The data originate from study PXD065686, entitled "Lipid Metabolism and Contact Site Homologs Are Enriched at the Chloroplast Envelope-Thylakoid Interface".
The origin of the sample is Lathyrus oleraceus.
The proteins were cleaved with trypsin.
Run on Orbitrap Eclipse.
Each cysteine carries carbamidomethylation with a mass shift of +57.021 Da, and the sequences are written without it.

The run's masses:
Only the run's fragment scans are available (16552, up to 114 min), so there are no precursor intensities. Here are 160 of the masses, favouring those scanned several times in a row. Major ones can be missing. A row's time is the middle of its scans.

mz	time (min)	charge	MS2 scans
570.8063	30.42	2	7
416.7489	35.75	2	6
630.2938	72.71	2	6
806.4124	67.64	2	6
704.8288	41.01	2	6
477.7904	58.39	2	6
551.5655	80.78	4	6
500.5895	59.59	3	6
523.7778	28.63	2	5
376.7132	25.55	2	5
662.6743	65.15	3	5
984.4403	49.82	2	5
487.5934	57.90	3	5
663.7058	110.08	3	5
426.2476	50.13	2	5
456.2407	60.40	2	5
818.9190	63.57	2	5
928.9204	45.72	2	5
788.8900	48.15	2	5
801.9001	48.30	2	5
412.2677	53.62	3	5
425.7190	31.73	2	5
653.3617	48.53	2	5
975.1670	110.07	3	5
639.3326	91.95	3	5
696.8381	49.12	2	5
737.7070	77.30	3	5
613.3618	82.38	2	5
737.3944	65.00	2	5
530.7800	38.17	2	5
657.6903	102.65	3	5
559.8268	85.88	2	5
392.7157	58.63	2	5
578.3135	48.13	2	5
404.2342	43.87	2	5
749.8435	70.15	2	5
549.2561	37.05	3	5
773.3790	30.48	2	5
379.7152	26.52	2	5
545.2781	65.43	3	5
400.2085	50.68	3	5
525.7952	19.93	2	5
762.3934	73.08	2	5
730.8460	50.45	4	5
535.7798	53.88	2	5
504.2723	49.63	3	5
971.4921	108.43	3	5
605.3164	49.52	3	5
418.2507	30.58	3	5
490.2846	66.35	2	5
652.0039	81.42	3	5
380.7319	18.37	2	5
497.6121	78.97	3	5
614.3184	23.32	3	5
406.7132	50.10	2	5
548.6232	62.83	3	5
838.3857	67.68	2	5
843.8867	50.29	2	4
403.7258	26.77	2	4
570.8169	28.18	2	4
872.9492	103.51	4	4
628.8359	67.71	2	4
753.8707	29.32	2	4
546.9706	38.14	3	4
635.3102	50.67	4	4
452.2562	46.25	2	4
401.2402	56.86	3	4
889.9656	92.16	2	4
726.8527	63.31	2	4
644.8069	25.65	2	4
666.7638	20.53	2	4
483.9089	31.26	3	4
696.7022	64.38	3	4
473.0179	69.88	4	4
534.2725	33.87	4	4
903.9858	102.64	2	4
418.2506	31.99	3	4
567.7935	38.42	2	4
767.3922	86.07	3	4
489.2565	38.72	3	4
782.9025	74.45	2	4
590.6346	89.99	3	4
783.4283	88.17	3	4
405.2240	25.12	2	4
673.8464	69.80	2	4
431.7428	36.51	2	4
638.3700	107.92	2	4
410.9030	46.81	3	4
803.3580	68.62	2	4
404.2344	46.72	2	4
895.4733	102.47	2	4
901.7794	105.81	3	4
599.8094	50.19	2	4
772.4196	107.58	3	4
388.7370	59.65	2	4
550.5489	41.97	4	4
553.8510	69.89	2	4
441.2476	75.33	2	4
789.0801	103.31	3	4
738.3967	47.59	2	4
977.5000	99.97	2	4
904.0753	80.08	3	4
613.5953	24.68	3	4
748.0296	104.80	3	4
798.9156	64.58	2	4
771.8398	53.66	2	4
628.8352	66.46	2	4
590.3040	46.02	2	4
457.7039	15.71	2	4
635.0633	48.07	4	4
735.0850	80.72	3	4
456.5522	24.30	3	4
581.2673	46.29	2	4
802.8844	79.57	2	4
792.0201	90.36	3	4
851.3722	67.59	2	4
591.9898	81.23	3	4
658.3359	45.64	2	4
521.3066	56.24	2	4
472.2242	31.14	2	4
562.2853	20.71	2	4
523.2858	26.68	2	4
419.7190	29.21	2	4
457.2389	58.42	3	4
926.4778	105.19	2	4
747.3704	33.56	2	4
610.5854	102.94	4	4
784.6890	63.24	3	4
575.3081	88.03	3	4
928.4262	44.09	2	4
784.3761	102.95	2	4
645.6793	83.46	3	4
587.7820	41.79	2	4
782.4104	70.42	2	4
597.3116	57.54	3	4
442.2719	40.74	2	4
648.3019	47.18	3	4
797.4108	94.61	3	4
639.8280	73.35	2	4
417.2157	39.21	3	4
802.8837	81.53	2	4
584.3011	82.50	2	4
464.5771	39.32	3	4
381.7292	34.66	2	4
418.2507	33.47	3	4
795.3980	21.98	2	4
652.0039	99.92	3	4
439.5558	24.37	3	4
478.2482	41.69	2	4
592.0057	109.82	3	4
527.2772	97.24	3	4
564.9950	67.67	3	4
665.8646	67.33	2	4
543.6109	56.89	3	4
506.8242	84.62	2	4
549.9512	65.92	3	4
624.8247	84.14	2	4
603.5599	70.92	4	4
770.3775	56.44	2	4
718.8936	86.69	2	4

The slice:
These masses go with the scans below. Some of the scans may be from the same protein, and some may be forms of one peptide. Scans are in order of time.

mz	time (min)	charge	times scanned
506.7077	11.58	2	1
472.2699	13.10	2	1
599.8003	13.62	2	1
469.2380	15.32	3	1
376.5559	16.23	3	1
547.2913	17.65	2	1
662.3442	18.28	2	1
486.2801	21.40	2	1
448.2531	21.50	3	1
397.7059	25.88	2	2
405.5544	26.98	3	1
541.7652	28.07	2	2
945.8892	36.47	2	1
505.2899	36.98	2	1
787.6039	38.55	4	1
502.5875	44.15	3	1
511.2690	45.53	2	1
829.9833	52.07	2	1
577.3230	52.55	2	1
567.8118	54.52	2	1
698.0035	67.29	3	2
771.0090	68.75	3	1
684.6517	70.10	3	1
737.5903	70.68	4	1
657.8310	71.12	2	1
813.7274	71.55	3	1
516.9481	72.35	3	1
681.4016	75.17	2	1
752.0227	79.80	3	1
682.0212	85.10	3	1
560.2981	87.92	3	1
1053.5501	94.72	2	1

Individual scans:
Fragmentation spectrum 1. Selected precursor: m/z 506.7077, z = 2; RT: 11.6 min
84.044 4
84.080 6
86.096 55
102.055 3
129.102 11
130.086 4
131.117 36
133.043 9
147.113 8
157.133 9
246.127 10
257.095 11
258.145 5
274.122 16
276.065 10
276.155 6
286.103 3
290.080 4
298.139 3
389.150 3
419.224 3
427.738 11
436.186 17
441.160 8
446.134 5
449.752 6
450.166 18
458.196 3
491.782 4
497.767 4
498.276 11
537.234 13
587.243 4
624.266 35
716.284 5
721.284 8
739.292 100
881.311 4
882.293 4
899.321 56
Interpretation: LCDSTCEK
Reliability: 99%
Protein: peptidylprolyl isomerase (KIW84_075613, A0A9D4VVT5)
Ion assignments: [(147.113, "y1"), (276.155, "y2"), (436.186, "y3"), (537.234, "y4"), (624.266, "y5"), (739.292, "y6"), (899.321, "y7"), (450.166, "y7^2"), (274.122, "b2"), (389.150, "b3"), (129.102, "y1-H2O"), (130.086, "y1-NH3"), (258.145, "y2-H2O"), (721.284, "y6-H2O"), (881.311, "y7-H2O"), (882.293, "y7-NH3"), (441.160, "y7-H2O^2"), (246.127, "a2"), (276.065, "int(CD)"), (290.080, "int(CE)"), (84.044, "imm(E-H2O)"), (84.080, "imm(K-NH3)"), (86.096, "imm(L/I)"), (102.055, "imm(E)"), (133.043, "imm(C(cam))")]

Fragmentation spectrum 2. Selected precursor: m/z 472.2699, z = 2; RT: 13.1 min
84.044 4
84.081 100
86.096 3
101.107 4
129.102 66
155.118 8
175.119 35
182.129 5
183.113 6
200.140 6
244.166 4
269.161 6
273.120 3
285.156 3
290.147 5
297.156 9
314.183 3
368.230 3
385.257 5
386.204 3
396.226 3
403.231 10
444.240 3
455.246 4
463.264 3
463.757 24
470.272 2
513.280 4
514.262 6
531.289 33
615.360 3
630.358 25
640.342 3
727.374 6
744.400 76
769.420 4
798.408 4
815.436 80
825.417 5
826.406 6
Interpretation: KANVQLDR
Reliability: 99%
Protein: Inactive ATP-dependent zinc metalloprotease FTSHI 4 (KIW84_051984, A0A9D4WMH4)
Ion assignments: [(175.119, "y1"), (290.147, "y2"), (403.231, "y3"), (531.289, "y4"), (630.358, "y5"), (744.400, "y6"), (815.436, "y7"), (200.140, "b2"), (314.183, "b3"), (769.420, "b7"), (273.120, "y2-NH3"), (386.204, "y3-NH3"), (513.280, "y4-H2O"), (514.262, "y4-NH3"), (727.374, "y6-NH3"), (798.408, "y7-NH3"), (182.129, "b2-H2O"), (183.113, "b2-NH3"), (297.156, "b3-NH3"), (396.226, "b4-NH3"), (101.107, "a1"), (463.264, "precursor-H2O^2"), (463.757, "precursor-NH3^2"), (285.156, "int(ANV)"), (84.044, "imm(Q-NH3)"), (84.081, "imm(K-NH3)"), (86.096, "imm(L/I)")]

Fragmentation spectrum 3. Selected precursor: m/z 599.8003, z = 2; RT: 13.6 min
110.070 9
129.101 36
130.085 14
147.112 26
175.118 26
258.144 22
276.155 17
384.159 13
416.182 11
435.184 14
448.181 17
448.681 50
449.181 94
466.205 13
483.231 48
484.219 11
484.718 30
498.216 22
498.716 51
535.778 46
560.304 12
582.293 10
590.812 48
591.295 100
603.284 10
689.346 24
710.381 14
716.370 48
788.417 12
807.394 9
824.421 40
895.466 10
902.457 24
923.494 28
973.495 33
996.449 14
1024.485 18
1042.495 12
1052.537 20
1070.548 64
Interpretation: RGGPDIGGGGAER
Reliability: 90%
Protein: Inactive ATP-dependent zinc metalloprotease FTSHI 4 (KIW84_051984, A0A9D4WMH4)
Ion assignments: [(175.118, "y1"), (603.284, "y7"), (716.370, "y8"), (1042.495, "y12"), (483.231, "b5"), (1024.485, "b12"), (484.718, "y11-NH3^2"), (466.205, "b5-NH3"), (591.295, "precursor-NH3^2")]
Probably co-isolated: KPANVEANVEK/2 at m/z 599.83, with y1 147.112, y2 276.155, y5 560.304, y6 689.346, b7 710.381, y7 788.417, b8 824.421, y8 902.457, b9 923.494, y9 973.495, b10 1052.537, y10 1070.548

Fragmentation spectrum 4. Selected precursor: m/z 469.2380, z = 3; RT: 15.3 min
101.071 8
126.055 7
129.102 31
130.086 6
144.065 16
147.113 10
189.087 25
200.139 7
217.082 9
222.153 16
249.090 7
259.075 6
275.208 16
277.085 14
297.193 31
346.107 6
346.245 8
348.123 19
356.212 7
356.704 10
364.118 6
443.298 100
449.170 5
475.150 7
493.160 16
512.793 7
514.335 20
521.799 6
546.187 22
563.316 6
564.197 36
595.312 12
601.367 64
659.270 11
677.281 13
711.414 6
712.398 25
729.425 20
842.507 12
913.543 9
Interpretation: DTM(ox)EALQSAPAKK
Reliability: 99%
Protein: Protein TIC 100 (KIW84_057159, A0A9D4X3G5)
Ion assignments: [(147.113, "y1"), (275.208, "y2"), (346.245, "y3"), (443.298, "y4"), (222.153, "y4^2"), (514.335, "y5"), (601.367, "y6"), (729.425, "y7"), (842.507, "y8"), (913.543, "y9"), (521.799, "y10^2"), (595.312, "y11^2"), (217.082, "b2"), (364.118, "b3"), (493.160, "b4"), (564.197, "b5"), (677.281, "b6"), (129.102, "y1-H2O"), (130.086, "y1-NH3"), (711.414, "y7-H2O"), (712.398, "y7-NH3"), (356.212, "y7-H2O^2"), (356.704, "y7-NH3^2"), (512.793, "y10-H2O^2"), (563.316, "y11-CH4SO^2"), (346.107, "b3-H2O"), (475.150, "b4-H2O"), (546.187, "b5-H2O"), (659.270, "b6-H2O"), (189.087, "a2"), (200.139, "int(AK)"), (249.090, "int(TM(ox))"), (259.075, "int(M(ox)E-H2O)"), (277.085, "int(M(ox)E)"), (297.193, "int(PAK)"), (348.123, "int(M(ox)EA)"), (449.170, "int(TM(ox)EA)"), (101.071, "imm(Q)")]

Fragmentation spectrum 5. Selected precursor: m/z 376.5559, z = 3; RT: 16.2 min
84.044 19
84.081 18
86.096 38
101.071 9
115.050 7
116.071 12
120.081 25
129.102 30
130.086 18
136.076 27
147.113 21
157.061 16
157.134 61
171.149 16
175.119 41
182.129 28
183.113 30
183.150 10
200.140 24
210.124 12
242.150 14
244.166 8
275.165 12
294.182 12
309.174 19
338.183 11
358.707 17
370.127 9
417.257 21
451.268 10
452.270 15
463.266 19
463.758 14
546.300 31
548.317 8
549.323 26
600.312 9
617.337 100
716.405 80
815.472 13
Interpretation: ALQVVAENKR
Reliability: 99%
Protein: Uncharacterized protein (KIW84_041391, A0A9D5AL90)
Ion assignments: [(175.119, "y1"), (417.257, "y3"), (546.300, "y4"), (617.337, "y5"), (309.174, "y5^2"), (716.405, "y6"), (358.707, "y6^2"), (815.472, "y7"), (600.312, "y5-NH3"), (463.266, "y8-H2O^2"), (463.758, "y8-NH3^2"), (157.134, "a2"), (242.150, "int(LQ)"), (84.044, "imm(E-H2O)"), (84.081, "imm(K-NH3)"), (86.096, "imm(L/I)"), (101.071, "imm(Q)")]

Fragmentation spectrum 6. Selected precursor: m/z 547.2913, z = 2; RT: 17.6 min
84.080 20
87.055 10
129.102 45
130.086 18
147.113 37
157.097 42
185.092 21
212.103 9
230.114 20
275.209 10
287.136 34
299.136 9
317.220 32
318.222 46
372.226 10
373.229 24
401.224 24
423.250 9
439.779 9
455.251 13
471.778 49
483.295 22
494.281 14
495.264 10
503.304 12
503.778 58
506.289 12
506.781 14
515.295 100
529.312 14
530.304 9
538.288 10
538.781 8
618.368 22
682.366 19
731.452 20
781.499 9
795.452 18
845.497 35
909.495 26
Interpretation: SPNLM(ox)M(ox)LKK
Reliability: 99%
Protein: Rhodanese-like domain-containing protein 4A, chloroplastic (KIW84_033341, A0A9D4Y122)
Ion assignments: [(147.113, "y1"), (275.209, "y2"), (682.366, "y5"), (795.452, "y6"), (909.495, "y7"), (455.251, "y7^2"), (503.778, "y8^2"), (185.092, "b2"), (299.136, "b3"), (129.102, "y1-H2O"), (130.086, "y1-NH3"), (618.368, "y5-CH4SO"), (731.452, "y6-CH4SO"), (845.497, "y7-CH4SO"), (423.250, "y7-CH4SO^2"), (471.778, "y8-CH4SO^2"), (495.264, "y8-NH3^2"), (157.097, "a2"), (515.295, "precursor-CH4SO^2"), (538.288, "precursor-H2O^2"), (538.781, "precursor-NH3^2"), (84.080, "imm(K-NH3)"), (87.055, "imm(N)")]

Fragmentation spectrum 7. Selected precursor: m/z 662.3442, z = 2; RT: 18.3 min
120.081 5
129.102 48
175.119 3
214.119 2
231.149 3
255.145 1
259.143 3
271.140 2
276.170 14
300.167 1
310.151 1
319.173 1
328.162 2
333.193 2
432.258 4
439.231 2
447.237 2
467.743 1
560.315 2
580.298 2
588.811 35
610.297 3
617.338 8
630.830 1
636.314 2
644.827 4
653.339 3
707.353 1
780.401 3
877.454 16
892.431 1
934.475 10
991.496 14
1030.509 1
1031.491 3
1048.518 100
Interpretation: FKGGGPYGQGVTR
Reliability: 99%
Protein: Thylakoid lumenal 15 kDa protein 1, chloroplastic (KIW84_053625, A0A9D4WT81)
Ion assignments: [(175.119, "y1"), (432.258, "y4"), (560.315, "y5"), (617.338, "y6"), (780.401, "y7"), (877.454, "y8"), (439.231, "y8^2"), (934.475, "y9"), (467.743, "y9^2"), (991.496, "y10"), (588.811, "y12^2"), (276.170, "b2"), (333.193, "b3"), (447.237, "b5"), (707.353, "b7"), (892.431, "b9"), (1048.518, "b11"), (300.167, "y6-H2O^2"), (580.298, "y12-NH3^2"), (259.143, "b2-NH3"), (1030.509, "b11-H2O"), (1031.491, "b11-NH3"), (653.339, "precursor-H2O^2"), (120.081, "imm(F)")]

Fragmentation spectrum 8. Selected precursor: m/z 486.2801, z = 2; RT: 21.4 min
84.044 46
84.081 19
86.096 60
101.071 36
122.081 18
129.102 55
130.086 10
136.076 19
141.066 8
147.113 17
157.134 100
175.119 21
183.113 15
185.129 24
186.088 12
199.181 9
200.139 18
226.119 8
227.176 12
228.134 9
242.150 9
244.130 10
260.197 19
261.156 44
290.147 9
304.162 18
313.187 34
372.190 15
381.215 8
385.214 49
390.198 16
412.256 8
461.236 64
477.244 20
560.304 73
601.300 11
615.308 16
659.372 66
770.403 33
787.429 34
Against scan 5, this peptide measures about 156.10 Da lighter. Moved by the same mass: scan 5's y3 to 261.156 (y2 here), y4 to 390.198 (y3 here), y5 to 461.236 (y4 here), y6 to 560.304 (y5 here), y7 to 659.372 (y6 here).
Interpretation: ALQVVAENK
Reliability: 99%
Protein: Uncharacterized protein (KIW84_041391, A0A9D5AL90)
Ion assignments: [(147.113, "y1"), (261.156, "y2"), (390.198, "y3"), (461.236, "y4"), (560.304, "y5"), (659.372, "y6"), (787.429, "y7"), (185.129, "b2"), (313.187, "b3"), (412.256, "b4"), (129.102, "y1-H2O"), (130.086, "y1-NH3"), (244.130, "y2-NH3"), (372.190, "y3-H2O"), (770.403, "y7-NH3"), (385.214, "y7-H2O^2"), (157.134, "a2"), (200.139, "int(QV-CO)"), (228.134, "int(QV)"), (242.150, "int(LQ)"), (84.044, "imm(E-H2O)"), (84.081, "imm(K-NH3)"), (86.096, "imm(L/I)"), (101.071, "imm(Q)")]

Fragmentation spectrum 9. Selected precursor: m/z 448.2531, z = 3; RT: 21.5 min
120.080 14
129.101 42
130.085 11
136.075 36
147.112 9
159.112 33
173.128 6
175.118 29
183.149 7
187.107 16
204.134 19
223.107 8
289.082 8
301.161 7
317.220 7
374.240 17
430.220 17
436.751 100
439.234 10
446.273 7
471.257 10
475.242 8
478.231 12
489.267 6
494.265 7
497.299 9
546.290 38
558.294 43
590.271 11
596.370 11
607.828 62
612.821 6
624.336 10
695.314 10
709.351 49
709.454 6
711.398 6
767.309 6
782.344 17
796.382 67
Interpretation: KVQDIRDEALR
Reliability: 99%
Protein: Inactive ATP-dependent zinc metalloprotease FTSHI 4 (KIW84_051984, A0A9D4WMH4)
Ion assignments: [(175.118, "y1"), (436.751, "y7^2"), (494.265, "y8^2"), (558.294, "y9^2"), (607.828, "y10^2"), (471.257, "b4")]

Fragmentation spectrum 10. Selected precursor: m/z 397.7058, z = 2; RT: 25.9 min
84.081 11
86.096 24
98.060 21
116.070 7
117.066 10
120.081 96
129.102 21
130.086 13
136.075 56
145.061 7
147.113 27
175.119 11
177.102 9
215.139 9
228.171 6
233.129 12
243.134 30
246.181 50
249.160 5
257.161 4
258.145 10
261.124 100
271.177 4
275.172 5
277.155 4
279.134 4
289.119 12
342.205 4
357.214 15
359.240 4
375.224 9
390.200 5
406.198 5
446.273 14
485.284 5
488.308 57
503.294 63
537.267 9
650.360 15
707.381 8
Interpretation: SGLFDQK
Reliability: 99%
Protein: Uncharacterized protein (KIW84_054443, A0A9D4WXW1)
Ion assignments: [(147.113, "y1"), (275.172, "y2"), (390.200, "y3"), (537.267, "y4"), (707.381, "y6"), (145.061, "b2"), (258.145, "b3"), (129.102, "y1-H2O"), (130.086, "y1-NH3"), (257.161, "y2-H2O"), (117.066, "a2"), (84.081, "imm(K-NH3)"), (86.096, "imm(L/I)"), (120.081, "imm(F)")]

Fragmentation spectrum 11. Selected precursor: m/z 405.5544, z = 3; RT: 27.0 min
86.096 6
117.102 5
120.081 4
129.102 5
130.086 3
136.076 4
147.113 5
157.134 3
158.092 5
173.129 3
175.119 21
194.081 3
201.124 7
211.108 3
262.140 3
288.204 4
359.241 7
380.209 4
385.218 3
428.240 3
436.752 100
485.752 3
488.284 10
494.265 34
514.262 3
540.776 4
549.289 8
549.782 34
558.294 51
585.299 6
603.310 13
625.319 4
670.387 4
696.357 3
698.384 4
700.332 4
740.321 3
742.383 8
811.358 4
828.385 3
Relative to scan 9, the neutral mass is about 128.10 Da lighter. Recurring here: scan 9's y1, y7^2, y8^2 and y9^2.
Interpretation: VQDIRDEALR
Reliability: 99%
Protein: Inactive ATP-dependent zinc metalloprotease FTSHI 4 (KIW84_051984, A0A9D4WMH4)
Ion assignments: [(175.119, "y1"), (288.204, "y2"), (359.241, "y3"), (488.284, "y4"), (603.310, "y5"), (380.209, "y6^2"), (436.752, "y7^2"), (494.265, "y8^2"), (558.294, "y9^2"), (158.092, "y1-NH3"), (585.299, "y5-H2O"), (742.383, "y6-NH3"), (428.240, "y7-NH3^2"), (485.752, "y8-NH3^2"), (549.289, "y9-H2O^2"), (549.782, "y9-NH3^2"), (211.108, "b2-NH3"), (385.218, "int(DIR)"), (514.262, "int(IRDE)"), (86.096, "imm(L/I)")]

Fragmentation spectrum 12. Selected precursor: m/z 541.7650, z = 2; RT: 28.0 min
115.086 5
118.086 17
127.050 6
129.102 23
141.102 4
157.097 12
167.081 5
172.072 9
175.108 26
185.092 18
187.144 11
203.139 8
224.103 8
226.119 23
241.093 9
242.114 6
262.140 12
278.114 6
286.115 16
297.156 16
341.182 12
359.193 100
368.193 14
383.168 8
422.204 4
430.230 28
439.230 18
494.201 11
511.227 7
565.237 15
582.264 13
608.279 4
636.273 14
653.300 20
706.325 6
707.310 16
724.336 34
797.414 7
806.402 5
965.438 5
Interpretation: GGGNPQAAAPSGV
Reliability: 99%
Protein: ATP-dependent Clp protease proteolytic subunit (KIW84_065795, A0A9D5AAQ2)
Ion assignments: [(118.086, "y1"), (175.108, "y2"), (262.140, "y3"), (359.193, "y4"), (430.230, "y5"), (797.414, "y9"), (172.072, "b3"), (286.115, "b4"), (383.168, "b5"), (511.227, "b6"), (582.264, "b7"), (653.300, "b8"), (724.336, "b9"), (965.438, "b12"), (157.097, "y2-H2O"), (341.182, "y4-H2O"), (494.201, "b6-NH3"), (565.237, "b7-NH3"), (636.273, "b8-NH3"), (706.325, "b9-H2O"), (707.310, "b9-NH3"), (167.081, "int(PS-H2O)"), (185.092, "int(PS)"), (224.103, "int(PSG-H2O)"), (226.119, "int(PQ)"), (242.114, "int(PSG)"), (297.156, "int(PQA)"), (368.193, "int(PQAA)"), (439.230, "int(PQAAA)")]

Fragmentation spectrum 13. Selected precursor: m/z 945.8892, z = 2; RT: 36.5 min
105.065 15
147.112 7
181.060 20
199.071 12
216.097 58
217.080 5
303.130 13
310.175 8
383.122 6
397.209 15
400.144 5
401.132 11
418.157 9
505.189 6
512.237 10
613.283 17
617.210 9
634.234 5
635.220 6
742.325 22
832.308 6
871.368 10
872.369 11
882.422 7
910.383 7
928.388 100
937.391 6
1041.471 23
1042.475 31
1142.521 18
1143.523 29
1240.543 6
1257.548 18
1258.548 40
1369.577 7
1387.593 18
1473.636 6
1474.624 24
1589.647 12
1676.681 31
Interpretation: SQSDSEDTIGEETDSYK
Reliability: 99%
Protein: Protein NDH-DEPENDENT CYCLIC ELECTRON FLOW 5 (KIW84_012380, A0A9D5GW80)
Ion assignments: [(147.112, "y1"), (310.175, "y2"), (397.209, "y3"), (512.237, "y4"), (613.283, "y5"), (742.325, "y6"), (871.368, "y7"), (928.388, "y8"), (1041.471, "y9"), (1142.521, "y10"), (1257.548, "y11"), (1473.636, "y13"), (216.097, "b2"), (303.130, "b3"), (418.157, "b4"), (505.189, "b5"), (634.234, "b6"), (910.383, "y8-H2O"), (1369.577, "y12-NH3"), (199.071, "b2-NH3"), (400.144, "b4-H2O"), (401.132, "b4-NH3"), (617.210, "b6-NH3"), (217.080, "int(SE)"), (872.369, "y7 13C")]

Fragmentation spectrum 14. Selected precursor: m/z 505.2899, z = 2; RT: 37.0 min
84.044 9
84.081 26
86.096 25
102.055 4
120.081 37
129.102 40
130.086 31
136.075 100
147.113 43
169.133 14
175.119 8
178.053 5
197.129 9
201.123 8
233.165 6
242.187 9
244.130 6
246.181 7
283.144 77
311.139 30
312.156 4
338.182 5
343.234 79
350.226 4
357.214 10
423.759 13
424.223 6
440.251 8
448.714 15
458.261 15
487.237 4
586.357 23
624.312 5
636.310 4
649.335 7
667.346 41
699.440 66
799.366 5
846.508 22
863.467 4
Interpretation: YFLKDPVK
Reliability: 99%
Protein: Chlorophyll synthase, chloroplastic (KIW84_034137, A0A9D5B443)
Ion assignments: [(147.113, "y1"), (246.181, "y2"), (343.234, "y3"), (458.261, "y4"), (586.357, "y5"), (699.440, "y6"), (350.226, "y6^2"), (846.508, "y7"), (423.759, "y7^2"), (311.139, "b2"), (424.223, "b3"), (667.346, "b5"), (863.467, "b7"), (129.102, "y1-H2O"), (130.086, "y1-NH3"), (440.251, "y4-H2O"), (649.335, "b5-H2O"), (283.144, "a2"), (169.133, "int(PV-CO)"), (197.129, "int(PV)"), (242.187, "int(LK)"), (244.130, "int(KD)"), (312.156, "int(DPV)"), (357.214, "int(LKD)"), (84.081, "imm(K-NH3)"), (86.096, "imm(L/I)"), (120.081, "imm(F)"), (136.075, "imm(Y)")]

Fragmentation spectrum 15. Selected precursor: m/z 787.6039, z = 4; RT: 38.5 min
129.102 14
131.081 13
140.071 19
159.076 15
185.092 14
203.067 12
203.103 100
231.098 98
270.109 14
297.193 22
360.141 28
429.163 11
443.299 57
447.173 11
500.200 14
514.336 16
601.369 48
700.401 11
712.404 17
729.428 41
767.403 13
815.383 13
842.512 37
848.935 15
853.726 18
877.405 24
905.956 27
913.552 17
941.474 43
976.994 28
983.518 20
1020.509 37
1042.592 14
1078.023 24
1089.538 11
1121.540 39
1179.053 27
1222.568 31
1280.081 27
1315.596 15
Relative to scan 4, the neutral mass is about 1741.69 Da heavier. Recurring here: scan 4's y4, y5, y6, y7, y8 and y9.
Interpretation: TEESAADSDSDSAANYKDTM(ox)EALQSAPAKK
Reliability: 99%
Protein: Protein TIC 100 (KIW84_057159, A0A9D4X3G5)
Ion assignments: [(443.299, "y4"), (514.336, "y5"), (601.369, "y6"), (729.428, "y7"), (842.512, "y8"), (913.552, "y9"), (1042.592, "y10"), (767.403, "y14^2"), (848.935, "y15^2"), (905.956, "y16^2"), (941.474, "y17^2"), (976.994, "y18^2"), (1020.509, "y19^2"), (1078.023, "y20^2"), (1121.540, "y21^2"), (1179.053, "y22^2"), (1222.568, "y23^2"), (815.383, "y23^3"), (1280.081, "y24^2"), (853.726, "y24^3"), (1315.596, "y25^2"), (877.405, "y25^3"), (231.098, "b2"), (360.141, "b3"), (447.173, "b4"), (129.102, "y1-H2O"), (712.404, "y7-NH3"), (1089.538, "y21-CH4SO^2"), (429.163, "b4-H2O"), (500.200, "b5-H2O"), (203.103, "a2"), (131.081, "int(SA-CO)"), (159.076, "int(SA)"), (203.067, "int(DS)"), (297.193, "int(PAK)")]

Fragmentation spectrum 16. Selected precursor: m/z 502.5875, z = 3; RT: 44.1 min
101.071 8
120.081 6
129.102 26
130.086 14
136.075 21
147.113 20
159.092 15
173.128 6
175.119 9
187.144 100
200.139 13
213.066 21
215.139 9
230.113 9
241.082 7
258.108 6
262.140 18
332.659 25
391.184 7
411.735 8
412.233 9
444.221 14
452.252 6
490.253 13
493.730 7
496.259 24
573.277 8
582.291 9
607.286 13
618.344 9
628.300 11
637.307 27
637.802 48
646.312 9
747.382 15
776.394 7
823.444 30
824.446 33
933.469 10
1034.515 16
Interpretation: TIQETWEKVEDK
Reliability: 99%
Protein: Cyanobacterial aminoacyl-tRNA synthetase CAAD domain-containing protein (KIW84_030058, A0A9D4XS07)
Ion assignments: [(147.113, "y1"), (262.140, "y2"), (391.184, "y3"), (490.253, "y4"), (618.344, "y5"), (747.382, "y6"), (933.469, "y7"), (1034.515, "y8"), (646.312, "y10^2"), (215.139, "b2"), (129.102, "y1-H2O"), (130.086, "y1-NH3"), (637.307, "y10-H2O^2"), (637.802, "y10-NH3^2"), (187.144, "a2"), (230.113, "int(QE-CO)"), (258.108, "int(QE)"), (444.221, "int(WEK)"), (101.071, "imm(Q)"), (159.092, "imm(W)")]

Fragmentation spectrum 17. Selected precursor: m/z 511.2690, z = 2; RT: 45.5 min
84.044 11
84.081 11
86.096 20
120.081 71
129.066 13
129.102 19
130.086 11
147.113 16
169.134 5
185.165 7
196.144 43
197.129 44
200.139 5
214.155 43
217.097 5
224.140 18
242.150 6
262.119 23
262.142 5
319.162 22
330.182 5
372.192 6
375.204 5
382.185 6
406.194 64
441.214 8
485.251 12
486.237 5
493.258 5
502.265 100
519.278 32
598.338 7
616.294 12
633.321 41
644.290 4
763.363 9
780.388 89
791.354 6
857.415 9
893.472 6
Interpretation: QIFNISGDK
Reliability: 99%
Protein: Chloroplast stem-loop binding protein of 41 kDa b (KIW84_030679, A0A9D4XT18)
Ion assignments: [(147.113, "y1"), (262.142, "y2"), (319.162, "y3"), (406.194, "y4"), (519.278, "y5"), (633.321, "y6"), (780.388, "y7"), (893.472, "y8"), (242.150, "b2"), (129.102, "y1-H2O"), (130.086, "y1-NH3"), (616.294, "y6-NH3"), (763.363, "y7-NH3"), (382.185, "y7-NH3^2"), (224.140, "b2-H2O"), (372.192, "b3-NH3"), (485.251, "b4-H2O"), (486.237, "b4-NH3"), (598.338, "b5-H2O"), (857.415, "b8-H2O"), (214.155, "a2"), (502.265, "precursor-H2O^2"), (262.119, "int(FN)"), (375.204, "int(IFN)"), (84.044, "imm(Q-NH3)"), (84.081, "imm(K-NH3)"), (86.096, "imm(L/I)"), (120.081, "imm(F)")]

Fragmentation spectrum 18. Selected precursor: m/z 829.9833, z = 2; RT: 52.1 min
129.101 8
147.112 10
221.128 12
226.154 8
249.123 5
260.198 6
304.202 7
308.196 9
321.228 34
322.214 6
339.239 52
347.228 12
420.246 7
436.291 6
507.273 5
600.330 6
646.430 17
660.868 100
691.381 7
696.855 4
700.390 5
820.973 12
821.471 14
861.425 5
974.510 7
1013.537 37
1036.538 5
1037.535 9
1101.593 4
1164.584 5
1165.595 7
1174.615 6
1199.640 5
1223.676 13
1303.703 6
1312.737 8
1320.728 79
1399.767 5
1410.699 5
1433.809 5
Interpretation: KPIPPIPNNNNISIK
Reliability: 99%
Protein: Protein TIC 100 (KIW84_057159, A0A9D4X3G5)
Ion assignments: [(147.112, "y1"), (260.198, "y2"), (347.228, "y3"), (1013.537, "y9"), (507.273, "y9^2"), (1223.676, "y11"), (1320.728, "y12"), (660.868, "y12^2"), (1433.809, "y13"), (226.154, "b2"), (339.239, "b3"), (436.291, "b4"), (646.430, "b6"), (600.330, "b11^2"), (1312.737, "b12"), (1399.767, "b13"), (700.390, "b13^2"), (129.101, "y1-H2O"), (1303.703, "y12-NH3"), (321.228, "b3-H2O"), (322.214, "b3-NH3"), (691.381, "b13-H2O^2"), (820.973, "precursor-H2O^2"), (821.471, "precursor-NH3^2"), (308.196, "int(PIP)")]

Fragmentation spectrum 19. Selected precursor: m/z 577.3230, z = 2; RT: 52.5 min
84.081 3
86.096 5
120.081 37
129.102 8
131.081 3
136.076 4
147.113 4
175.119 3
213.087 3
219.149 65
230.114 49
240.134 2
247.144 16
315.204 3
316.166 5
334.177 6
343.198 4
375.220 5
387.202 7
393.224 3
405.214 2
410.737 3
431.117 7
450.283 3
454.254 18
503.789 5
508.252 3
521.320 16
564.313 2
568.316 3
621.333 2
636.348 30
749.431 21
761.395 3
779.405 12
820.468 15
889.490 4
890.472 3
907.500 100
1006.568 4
Interpretation: FVSAIDAFRK
Reliability: 99%
Protein: Rhodanese-like domain-containing protein 4A, chloroplastic (KIW84_033341, A0A9D4Y122)
Ion assignments: [(147.113, "y1"), (450.283, "y3"), (521.320, "y4"), (636.348, "y5"), (749.431, "y6"), (375.220, "y6^2"), (820.468, "y7"), (410.737, "y7^2"), (907.500, "y8"), (454.254, "y8^2"), (1006.568, "y9"), (503.789, "y9^2"), (247.144, "b2"), (334.177, "b3"), (405.214, "b4"), (129.102, "y1-H2O"), (889.490, "y8-H2O"), (890.472, "y8-NH3"), (316.166, "b3-H2O"), (387.202, "b4-H2O"), (219.149, "a2"), (568.316, "precursor-H2O^2"), (84.081, "imm(K-NH3)"), (86.096, "imm(L/I)"), (120.081, "imm(F)")]

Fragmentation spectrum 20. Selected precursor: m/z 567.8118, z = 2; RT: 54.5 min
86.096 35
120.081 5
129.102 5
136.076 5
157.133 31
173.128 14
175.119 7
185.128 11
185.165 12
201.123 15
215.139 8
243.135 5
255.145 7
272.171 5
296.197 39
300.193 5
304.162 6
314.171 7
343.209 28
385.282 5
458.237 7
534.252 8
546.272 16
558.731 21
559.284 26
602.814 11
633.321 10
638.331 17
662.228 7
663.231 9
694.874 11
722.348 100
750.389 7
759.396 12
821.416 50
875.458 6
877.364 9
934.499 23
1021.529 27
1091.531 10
Interpretation: ISLVYTDAPR
Reliability: 99%
Protein: Protein NDH-DEPENDENT CYCLIC ELECTRON FLOW 5 (KIW84_012380, A0A9D5GW80)
Ion assignments: [(175.119, "y1"), (272.171, "y2"), (343.209, "y3"), (458.237, "y4"), (559.284, "y5"), (722.348, "y6"), (821.416, "y7"), (934.499, "y8"), (1021.529, "y9"), (201.123, "b2"), (255.145, "y2-NH3"), (296.197, "b3-H2O"), (173.128, "a2"), (300.193, "int(SLV)"), (86.096, "imm(L/I)"), (136.076, "imm(Y)")]
Probably co-isolated: ALELAISENKVTEER/3 at m/z 567.97, with b2 185.128, y2 304.162, b3 314.171, y4 534.252, y5 633.321, y7 875.458, y9 1091.531

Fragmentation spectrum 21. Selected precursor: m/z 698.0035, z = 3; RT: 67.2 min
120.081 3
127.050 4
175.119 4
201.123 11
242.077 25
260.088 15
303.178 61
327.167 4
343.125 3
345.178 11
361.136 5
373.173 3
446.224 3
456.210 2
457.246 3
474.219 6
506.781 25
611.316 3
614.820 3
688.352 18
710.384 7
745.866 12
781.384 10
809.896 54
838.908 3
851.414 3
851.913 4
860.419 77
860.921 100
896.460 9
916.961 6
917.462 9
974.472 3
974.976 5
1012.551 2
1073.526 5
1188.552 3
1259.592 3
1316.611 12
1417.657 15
Interpretation: GSDITGADFTDVPLREDQR
Reliability: 99%
Protein: Thylakoid lumenal 15 kDa protein 1, chloroplastic (KIW84_053625, A0A9D4WT81)
Ion assignments: [(175.119, "y1"), (303.178, "y2"), (457.246, "y7^2"), (1012.551, "y8"), (506.781, "y8^2"), (614.820, "y10^2"), (688.352, "y11^2"), (745.866, "y12^2"), (781.384, "y13^2"), (809.896, "y14^2"), (860.419, "y15^2"), (916.961, "y16^2"), (974.472, "y17^2"), (260.088, "b3"), (373.173, "b4"), (474.219, "b5"), (896.460, "y7-NH3"), (851.414, "y15-H2O^2"), (851.913, "y15-NH3^2"), (127.050, "b2-H2O"), (242.077, "b3-H2O"), (456.210, "b5-H2O"), (345.178, "a4"), (446.224, "a5"), (611.316, "int(PLRED)"), (120.081, "imm(F)"), (860.921, "y15^2 13C"), (917.462, "y16^2 13C"), (974.976, "y17^2 13C")]

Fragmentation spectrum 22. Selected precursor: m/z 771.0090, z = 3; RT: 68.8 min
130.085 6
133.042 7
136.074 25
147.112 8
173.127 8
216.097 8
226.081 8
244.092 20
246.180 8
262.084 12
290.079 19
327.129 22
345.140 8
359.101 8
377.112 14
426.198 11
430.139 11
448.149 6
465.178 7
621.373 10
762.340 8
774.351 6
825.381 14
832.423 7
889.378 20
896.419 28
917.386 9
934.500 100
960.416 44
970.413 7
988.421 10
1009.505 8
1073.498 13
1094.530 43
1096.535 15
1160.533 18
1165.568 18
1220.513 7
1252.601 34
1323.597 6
Interpretation: NETVGAETDAYSIADM(ox)M(ox)AYVK
Reliability: 99%
Protein: ATP-dependent Clp protease proteolytic subunit (KIW84_065795, A0A9D5AAQ2)
Ion assignments: [(147.112, "y1"), (246.180, "y2"), (774.351, "y6"), (889.378, "y7"), (960.416, "y8"), (1073.498, "y9"), (1160.533, "y10"), (1323.597, "y11"), (244.092, "b2"), (345.140, "b3"), (917.386, "b9"), (988.421, "b10"), (130.085, "y1-NH3"), (825.381, "y7-CH4SO"), (896.419, "y8-CH4SO"), (1009.505, "y9-CH4SO"), (1096.535, "y10-CH4SO"), (226.081, "b2-H2O"), (327.129, "b3-H2O"), (426.198, "b4-H2O"), (970.413, "b10-H2O"), (1220.513, "b12-H2O"), (216.097, "a2"), (136.074, "imm(Y)")]

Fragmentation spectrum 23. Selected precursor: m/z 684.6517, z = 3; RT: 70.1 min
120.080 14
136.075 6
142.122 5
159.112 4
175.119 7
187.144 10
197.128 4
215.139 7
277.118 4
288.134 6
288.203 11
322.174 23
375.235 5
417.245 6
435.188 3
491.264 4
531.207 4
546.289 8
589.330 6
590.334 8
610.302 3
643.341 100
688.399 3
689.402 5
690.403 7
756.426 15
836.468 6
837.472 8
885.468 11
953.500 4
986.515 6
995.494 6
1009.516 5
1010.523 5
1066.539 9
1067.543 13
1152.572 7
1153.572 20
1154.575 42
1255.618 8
Interpretation: GTFETGQEDTTEIPEELR
Reliability: 99%
Protein: Inactive ATP-dependent zinc metalloprotease FTSHI 4 (KIW84_051984, A0A9D4WMH4)
Ion assignments: [(175.119, "y1"), (288.203, "y2"), (417.245, "y3"), (546.289, "y4"), (643.341, "y5"), (322.174, "y5^2"), (756.426, "y6"), (885.468, "y7"), (986.515, "y8"), (435.188, "b4"), (288.134, "b3-H2O"), (277.118, "int(FE)"), (120.080, "imm(F)")]

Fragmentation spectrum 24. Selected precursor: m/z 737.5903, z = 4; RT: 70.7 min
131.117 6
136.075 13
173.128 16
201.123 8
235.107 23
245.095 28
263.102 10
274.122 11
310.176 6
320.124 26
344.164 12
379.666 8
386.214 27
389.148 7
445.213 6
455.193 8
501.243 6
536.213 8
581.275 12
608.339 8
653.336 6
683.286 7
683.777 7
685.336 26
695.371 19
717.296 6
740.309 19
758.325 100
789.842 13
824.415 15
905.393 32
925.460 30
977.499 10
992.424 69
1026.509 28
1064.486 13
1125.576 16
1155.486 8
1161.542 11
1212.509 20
Interpretation: LCDSTCEKELENVPM(ox)VTTESGLQYK
Reliability: 99%
Protein: peptidylprolyl isomerase (KIW84_075613, A0A9D4VVT5)
Ion assignments: [(310.176, "y2"), (608.339, "y5"), (695.371, "y6"), (824.415, "y7"), (925.460, "y8"), (1026.509, "y9"), (1125.576, "y10"), (685.336, "y12^2"), (274.122, "b2"), (389.148, "b3"), (683.286, "b11^2"), (740.309, "b12^2"), (789.842, "b13^2"), (653.336, "y12-CH4SO^2"), (344.164, "int(VPM(ox))"), (445.213, "int(PM(ox)VT)"), (136.075, "imm(Y)")]

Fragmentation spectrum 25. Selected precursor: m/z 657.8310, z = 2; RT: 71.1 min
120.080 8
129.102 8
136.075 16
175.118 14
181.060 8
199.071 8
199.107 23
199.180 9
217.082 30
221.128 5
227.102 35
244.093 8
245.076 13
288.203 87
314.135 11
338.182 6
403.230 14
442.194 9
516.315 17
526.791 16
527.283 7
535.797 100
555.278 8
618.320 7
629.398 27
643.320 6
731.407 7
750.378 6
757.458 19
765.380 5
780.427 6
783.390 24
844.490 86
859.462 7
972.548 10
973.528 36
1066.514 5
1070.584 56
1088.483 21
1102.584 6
Interpretation: DEPESQLLDIR
Reliability: 99%
Protein: Rhodanese-like domain-containing protein 4A, chloroplastic (KIW84_033341, A0A9D4Y122)
Ion assignments: [(175.118, "y1"), (288.203, "y2"), (403.230, "y3"), (516.315, "y4"), (629.398, "y5"), (757.458, "y6"), (844.490, "y7"), (973.528, "y8"), (1070.584, "y9"), (535.797, "y9^2"), (245.076, "b2"), (526.791, "y9-H2O^2"), (527.283, "y9-NH3^2"), (217.082, "a2"), (314.135, "a3"), (199.107, "int(EP-CO)"), (227.102, "int(EP)"), (442.194, "int(PESQ)"), (555.278, "int(PESQL)")]

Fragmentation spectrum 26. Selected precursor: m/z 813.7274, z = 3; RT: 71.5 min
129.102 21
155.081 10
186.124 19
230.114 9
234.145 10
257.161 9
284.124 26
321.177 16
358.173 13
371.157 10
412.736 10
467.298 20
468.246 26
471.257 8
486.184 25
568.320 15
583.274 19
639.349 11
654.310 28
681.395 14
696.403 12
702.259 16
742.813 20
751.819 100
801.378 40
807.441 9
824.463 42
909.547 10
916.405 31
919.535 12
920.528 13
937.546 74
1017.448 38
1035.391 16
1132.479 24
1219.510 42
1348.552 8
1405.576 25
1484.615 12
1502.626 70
Interpretation: GKAPITQQLPGESDTDFADFSSK
Reliability: 99%
Protein: Chloroplast stem-loop binding protein of 41 kDa b (KIW84_030679, A0A9D4XT18)
Ion assignments: [(234.145, "y2"), (321.177, "y3"), (468.246, "y4"), (583.274, "y5"), (654.310, "y6"), (801.378, "y7"), (916.405, "y8"), (1017.448, "y9"), (1132.479, "y10"), (1219.510, "y11"), (1348.552, "y12"), (1405.576, "y13"), (1502.626, "y14"), (751.819, "y14^2"), (186.124, "b2"), (257.161, "b3"), (467.298, "b5"), (696.403, "b7"), (824.463, "b8"), (412.736, "b8^2"), (937.546, "b9"), (129.102, "y1-H2O"), (1484.615, "y14-H2O"), (742.813, "y14-H2O^2"), (807.441, "b8-NH3"), (919.535, "b9-H2O"), (920.528, "b9-NH3"), (909.547, "a9"), (155.081, "int(PG)"), (230.114, "int(TQ)"), (284.124, "int(PGE)"), (358.173, "int(TQQ)"), (371.157, "int(PGES)"), (471.257, "int(ITQQ)"), (486.184, "int(PGESD)"), (681.395, "int(PITQQL)")]

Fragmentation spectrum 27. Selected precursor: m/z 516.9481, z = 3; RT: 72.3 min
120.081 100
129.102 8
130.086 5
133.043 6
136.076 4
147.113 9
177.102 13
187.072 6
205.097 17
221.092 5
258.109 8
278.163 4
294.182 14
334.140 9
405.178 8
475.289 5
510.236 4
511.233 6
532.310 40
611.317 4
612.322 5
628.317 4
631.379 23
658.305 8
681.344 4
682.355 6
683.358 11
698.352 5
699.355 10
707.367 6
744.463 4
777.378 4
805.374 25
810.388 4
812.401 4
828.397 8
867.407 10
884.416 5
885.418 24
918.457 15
Interpretation: KEDIDGFLVGGASLK
Reliability: 90%
Protein: Triosephosphate isomerase, chloroplastic (KIW84_031555, A0A9D5B0R7)
Ion assignments: [(147.113, "y1"), (475.289, "y5"), (532.310, "y6"), (631.379, "y7"), (744.463, "y8"), (658.305, "b6"), (805.374, "b7"), (918.457, "b8"), (129.102, "y1-H2O"), (130.086, "y1-NH3"), (777.378, "a7"), (177.102, "int(GF-CO)"), (205.097, "int(GF)"), (120.081, "imm(F)")]

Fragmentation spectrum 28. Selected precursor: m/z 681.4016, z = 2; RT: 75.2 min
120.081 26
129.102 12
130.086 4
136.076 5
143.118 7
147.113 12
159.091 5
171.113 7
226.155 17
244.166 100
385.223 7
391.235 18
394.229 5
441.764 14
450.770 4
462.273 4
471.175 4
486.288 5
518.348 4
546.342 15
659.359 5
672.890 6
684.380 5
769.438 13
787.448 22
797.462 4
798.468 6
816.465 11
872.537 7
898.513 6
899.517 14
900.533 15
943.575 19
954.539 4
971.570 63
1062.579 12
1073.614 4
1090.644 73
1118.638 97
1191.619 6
Interpretation: RLYIPGSLAFPK
Reliability: 99%
Protein: peptidylprolyl isomerase (KIW84_075613, A0A9D4VVT5)
Ion assignments: [(147.113, "y1"), (244.166, "y2"), (391.235, "y3"), (462.273, "y4"), (816.465, "y8"), (546.342, "b4"), (787.448, "b7"), (394.229, "b7^2"), (900.533, "b8"), (450.770, "b8^2"), (971.570, "b9"), (486.288, "b9^2"), (1118.638, "b10"), (129.102, "y1-H2O"), (130.086, "y1-NH3"), (226.155, "y2-H2O"), (769.438, "b7-H2O"), (385.223, "b7-H2O^2"), (441.764, "b8-H2O^2"), (954.539, "b9-NH3"), (518.348, "a4"), (872.537, "a8"), (943.575, "a9"), (1090.644, "a10"), (672.890, "precursor-NH3^2"), (120.081, "imm(F)"), (136.076, "imm(Y)")]

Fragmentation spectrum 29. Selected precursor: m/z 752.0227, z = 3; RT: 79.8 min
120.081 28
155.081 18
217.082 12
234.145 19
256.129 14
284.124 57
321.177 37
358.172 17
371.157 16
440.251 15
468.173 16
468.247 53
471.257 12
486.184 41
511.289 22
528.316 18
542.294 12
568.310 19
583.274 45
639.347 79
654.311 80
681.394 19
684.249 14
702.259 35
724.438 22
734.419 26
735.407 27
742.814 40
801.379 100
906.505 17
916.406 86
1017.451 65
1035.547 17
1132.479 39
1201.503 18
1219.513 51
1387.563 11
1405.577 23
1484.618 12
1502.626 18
Relative to scan 26, the neutral mass is about 185.11 Da lighter. Shared peaks include that scan's y6, y7, y8, y9, y10, y11, y13 and y14. Shifted by that mass: that scan's b7 to 511.289 (b5 here), b8 to 639.347 (b6 here).
Interpretation: APITQQLPGESDTDFADFSSK
Reliability: 99%
Protein: Chloroplast stem-loop binding protein of 41 kDa b (KIW84_030679, A0A9D4XT18)
Ion assignments: [(234.145, "y2"), (321.177, "y3"), (468.247, "y4"), (583.274, "y5"), (654.311, "y6"), (801.379, "y7"), (916.406, "y8"), (1017.451, "y9"), (1132.479, "y10"), (1219.513, "y11"), (1405.577, "y13"), (1502.626, "y14"), (511.289, "b5"), (639.347, "b6"), (906.505, "b9"), (1035.547, "b10"), (1201.503, "y11-H2O"), (1387.563, "y13-H2O"), (1484.618, "y14-H2O"), (742.814, "y14-H2O^2"), (734.419, "b7-H2O"), (735.407, "b7-NH3"), (155.081, "int(PG)"), (217.082, "int(ES)"), (284.124, "int(PGE)"), (358.172, "int(TQQ)"), (371.157, "int(PGES)"), (440.251, "int(PITQ)"), (471.257, "int(ITQQ)"), (486.184, "int(PGESD)"), (568.310, "int(PITQQ)"), (681.394, "int(PITQQL)"), (120.081, "imm(F)")]

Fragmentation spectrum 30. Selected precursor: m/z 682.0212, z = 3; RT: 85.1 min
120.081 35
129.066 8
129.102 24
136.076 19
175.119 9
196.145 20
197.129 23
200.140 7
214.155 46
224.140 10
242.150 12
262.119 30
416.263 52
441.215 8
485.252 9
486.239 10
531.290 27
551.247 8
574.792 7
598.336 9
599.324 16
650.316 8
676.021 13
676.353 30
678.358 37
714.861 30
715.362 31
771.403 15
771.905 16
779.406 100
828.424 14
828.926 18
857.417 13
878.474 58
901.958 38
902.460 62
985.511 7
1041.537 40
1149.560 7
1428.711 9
Interpretation: QIFNISGDKYVTFDGLAR
Reliability: 99%
Protein: Chloroplast stem-loop binding protein of 41 kDa b (KIW84_030679, A0A9D4XT18)
Ion assignments: [(175.119, "y1"), (416.263, "y4"), (531.290, "y5"), (678.358, "y6"), (779.406, "y7"), (878.474, "y8"), (1041.537, "y9"), (1428.711, "y13"), (714.861, "y13^2"), (771.403, "y14^2"), (828.424, "y15^2"), (901.958, "y16^2"), (242.150, "b2"), (224.140, "b2-H2O"), (485.252, "b4-H2O"), (486.239, "b4-NH3"), (598.336, "b5-H2O"), (599.324, "b5-NH3"), (857.417, "b8-H2O"), (985.511, "b9-H2O"), (1149.560, "b10-NH3"), (574.792, "b10-H2O^2"), (214.155, "a2"), (676.021, "precursor-H2O^3"), (676.353, "precursor-NH3^3"), (262.119, "int(FN)"), (120.081, "imm(F)"), (136.076, "imm(Y)"), (715.362, "y13^2 13C"), (771.905, "y14^2 13C"), (828.926, "y15^2 13C"), (902.460, "y16^2 13C")]

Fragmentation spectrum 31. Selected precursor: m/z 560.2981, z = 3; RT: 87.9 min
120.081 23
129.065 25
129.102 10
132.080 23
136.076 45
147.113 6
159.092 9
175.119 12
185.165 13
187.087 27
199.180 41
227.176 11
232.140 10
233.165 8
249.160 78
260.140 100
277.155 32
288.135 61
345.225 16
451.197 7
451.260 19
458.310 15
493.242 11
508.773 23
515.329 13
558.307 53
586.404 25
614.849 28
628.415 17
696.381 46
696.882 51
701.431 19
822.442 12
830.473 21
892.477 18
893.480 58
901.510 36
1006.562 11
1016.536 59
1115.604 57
Interpretation: TWYIVDAEDKILGR
Reliability: 99%
Protein: Large ribosomal subunit protein uL13c (KIW84_044098, A0A9D4XGX6)
Ion assignments: [(175.119, "y1"), (232.140, "y2"), (345.225, "y3"), (458.310, "y4"), (586.404, "y5"), (701.431, "y6"), (830.473, "y7"), (901.510, "y8"), (451.260, "y8^2"), (1016.536, "y9"), (508.773, "y9^2"), (1115.604, "y10"), (558.307, "y10^2"), (614.849, "y11^2"), (696.381, "y12^2"), (288.135, "b2"), (451.197, "b3"), (260.140, "a2"), (199.180, "int(IL-CO)"), (227.176, "int(IL)"), (249.160, "int(YI-CO)"), (277.155, "int(YI)"), (136.076, "imm(Y)"), (159.092, "imm(W)"), (696.882, "y12^2 13C")]

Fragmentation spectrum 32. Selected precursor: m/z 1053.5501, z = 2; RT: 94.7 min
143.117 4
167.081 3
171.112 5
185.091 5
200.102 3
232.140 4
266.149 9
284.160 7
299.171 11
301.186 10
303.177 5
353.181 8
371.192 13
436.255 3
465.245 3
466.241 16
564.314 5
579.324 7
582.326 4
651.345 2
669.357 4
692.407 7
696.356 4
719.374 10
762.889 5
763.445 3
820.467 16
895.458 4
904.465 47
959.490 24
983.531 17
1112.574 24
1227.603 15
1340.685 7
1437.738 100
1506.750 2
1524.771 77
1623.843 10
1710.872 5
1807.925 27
Interpretation: VAQPSVSPLDEYGALIYAGR
Reliability: 99%
Protein: Inactive ATP-dependent zinc metalloprotease FTSHI 4 (KIW84_051984, A0A9D4WMH4)
Ion assignments: [(232.140, "y2"), (303.177, "y3"), (466.241, "y4"), (579.324, "y5"), (692.407, "y6"), (763.445, "y7"), (820.467, "y8"), (983.531, "y9"), (1112.574, "y10"), (1227.603, "y11"), (1340.685, "y12"), (1437.738, "y13"), (719.374, "y13^2"), (1524.771, "y14"), (762.889, "y14^2"), (1623.843, "y15"), (1710.872, "y16"), (1807.925, "y17"), (904.465, "y17^2"), (171.112, "b2"), (299.171, "b3"), (582.326, "b6"), (669.357, "b7"), (1506.750, "y14-H2O"), (895.458, "y17-H2O^2"), (959.490, "y18-H2O^2"), (465.245, "b5-H2O"), (564.314, "b6-H2O"), (651.345, "b7-H2O"), (143.117, "a2"), (167.081, "int(PS-H2O)"), (185.091, "int(PS)"), (200.102, "int(AQ)"), (266.149, "int(PSV-H2O)"), (284.160, "int(PSV)"), (371.192, "int(PSVS)")]

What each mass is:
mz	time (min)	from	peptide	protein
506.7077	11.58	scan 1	LCDSTCEK	peptidylprolyl isomerase (A0A9D4VVT5)
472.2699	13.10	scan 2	KANVQLDR	Inactive ATP-dependent zinc metalloprotease FTSHI 4 (A0A9D4WMH4)
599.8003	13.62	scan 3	RGGPDIGGGGAER	Inactive ATP-dependent zinc metalloprotease FTSHI 4 (A0A9D4WMH4)
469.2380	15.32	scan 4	DTM(ox)EALQSAPAKK	Protein TIC 100 (A0A9D4X3G5)
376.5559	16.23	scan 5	ALQVVAENKR	Uncharacterized protein (A0A9D5AL90)
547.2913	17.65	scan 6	SPNLM(ox)M(ox)LKK	Rhodanese-like domain-containing protein 4A, chloroplastic (A0A9D4Y122)
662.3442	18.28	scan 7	FKGGGPYGQGVTR	Thylakoid lumenal 15 kDa protein 1, chloroplastic (A0A9D4WT81)
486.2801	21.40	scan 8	ALQVVAENK	Uncharacterized protein (A0A9D5AL90)
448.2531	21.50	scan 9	KVQDIRDEALR	Inactive ATP-dependent zinc metalloprotease FTSHI 4 (A0A9D4WMH4)
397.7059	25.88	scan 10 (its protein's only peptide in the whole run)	SGLFDQK	Uncharacterized protein (A0A9D4WXW1) (rests on one peptide)
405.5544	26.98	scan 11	VQDIRDEALR	Inactive ATP-dependent zinc metalloprotease FTSHI 4 (A0A9D4WMH4)
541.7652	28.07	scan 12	GGGNPQAAAPSGV	ATP-dependent Clp protease proteolytic subunit (A0A9D5AAQ2)
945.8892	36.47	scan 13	SQSDSEDTIGEETDSYK	Protein NDH-DEPENDENT CYCLIC ELECTRON FLOW 5 (A0A9D5GW80)
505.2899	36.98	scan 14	YFLKDPVK	Chlorophyll synthase, chloroplastic (A0A9D5B443)
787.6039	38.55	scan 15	TEESAADSDSDSAANYKDTM(ox)EALQSAPAKK	Protein TIC 100 (A0A9D4X3G5)
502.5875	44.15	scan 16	TIQETWEKVEDK	Cyanobacterial aminoacyl-tRNA synthetase CAAD domain-containing protein (A0A9D4XS07)
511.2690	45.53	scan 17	QIFNISGDK	Chloroplast stem-loop binding protein of 41 kDa b (A0A9D4XT18)
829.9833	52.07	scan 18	KPIPPIPNNNNISIK	Protein TIC 100 (A0A9D4X3G5)
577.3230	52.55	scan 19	FVSAIDAFRK	Rhodanese-like domain-containing protein 4A, chloroplastic (A0A9D4Y122)
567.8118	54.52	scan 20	ISLVYTDAPR	Protein NDH-DEPENDENT CYCLIC ELECTRON FLOW 5 (A0A9D5GW80)
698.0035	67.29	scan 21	GSDITGADFTDVPLREDQR	Thylakoid lumenal 15 kDa protein 1, chloroplastic (A0A9D4WT81)
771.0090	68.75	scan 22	NETVGAETDAYSIADM(ox)M(ox)AYVK	ATP-dependent Clp protease proteolytic subunit (A0A9D5AAQ2)
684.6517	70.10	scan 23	GTFETGQEDTTEIPEELR	Inactive ATP-dependent zinc metalloprotease FTSHI 4 (A0A9D4WMH4)
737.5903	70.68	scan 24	LCDSTCEKELENVPM(ox)VTTESGLQYK	peptidylprolyl isomerase (A0A9D4VVT5)
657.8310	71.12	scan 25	DEPESQLLDIR	Rhodanese-like domain-containing protein 4A, chloroplastic (A0A9D4Y122)
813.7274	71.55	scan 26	GKAPITQQLPGESDTDFADFSSK	Chloroplast stem-loop binding protein of 41 kDa b (A0A9D4XT18)
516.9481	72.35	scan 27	KEDIDGFLVGGASLK	Triosephosphate isomerase, chloroplastic (A0A9D5B0R7)
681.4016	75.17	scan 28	RLYIPGSLAFPK	peptidylprolyl isomerase (A0A9D4VVT5)
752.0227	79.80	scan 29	APITQQLPGESDTDFADFSSK	Chloroplast stem-loop binding protein of 41 kDa b (A0A9D4XT18)
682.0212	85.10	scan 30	QIFNISGDKYVTFDGLAR	Chloroplast stem-loop binding protein of 41 kDa b (A0A9D4XT18)
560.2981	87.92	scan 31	TWYIVDAEDKILGR	Large ribosomal subunit protein uL13c (A0A9D4XGX6)
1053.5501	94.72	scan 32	VAQPSVSPLDEYGALIYAGR	Inactive ATP-dependent zinc metalloprotease FTSHI 4 (A0A9D4WMH4)

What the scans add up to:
- Scans 1, 24 and 28: 3 peptides of peptidylprolyl isomerase (KIW84_075613, A0A9D4VVT5). These scans cover residues 96-120 and 187-198 of its 232 residues.
- Scans 2, 3, 9, 11, 23 and 32: 6 peptides of Inactive ATP-dependent zinc metalloprotease FTSHI 4 (KIW84_051984, A0A9D4WMH4). These scans cover residues 95-102, 411-423, 551-568, 745-764 and 814-824 of its 842 residues.
- Scans 4, 15 and 18: 3 peptides of Protein TIC 100 (KIW84_057159, A0A9D4X3G5). These scans cover residues 52-81 and 161-175 of its 829 residues.
- Scans 5 and 8: 2 peptides of Uncharacterized protein (KIW84_041391, A0A9D5AL90). These scans cover residues 35-44 of its 107 residues.
- Scans 6, 19 and 25: 3 peptides of Rhodanese-like domain-containing protein 4A, chloroplastic (KIW84_033341, A0A9D4Y122). These scans cover residues 132-141, 144-154 and 164-172 of its 342 residues.
- Scans 7 and 21: 2 peptides of Thylakoid lumenal 15 kDa protein 1, chloroplastic (KIW84_053625, A0A9D4WT81). These scans cover residues 77-89 and 176-194 of its 219 residues.
- Scans 12 and 22: 2 peptides of ATP-dependent Clp protease proteolytic subunit (KIW84_065795, A0A9D5AAQ2). These scans cover residues 206-226 and 356-368 of its 368 residues.
- Scans 13 and 20: 2 peptides of Protein NDH-DEPENDENT CYCLIC ELECTRON FLOW 5 (KIW84_012380, A0A9D5GW80). These scans cover residues 288-304 and 310-319 of its 391 residues.
- Scans 17, 26, 29 and 30: 4 peptides of Chloroplast stem-loop binding protein of 41 kDa b (KIW84_030679, A0A9D4XT18). These scans cover residues 86-108 and 269-286 of its 533 residues.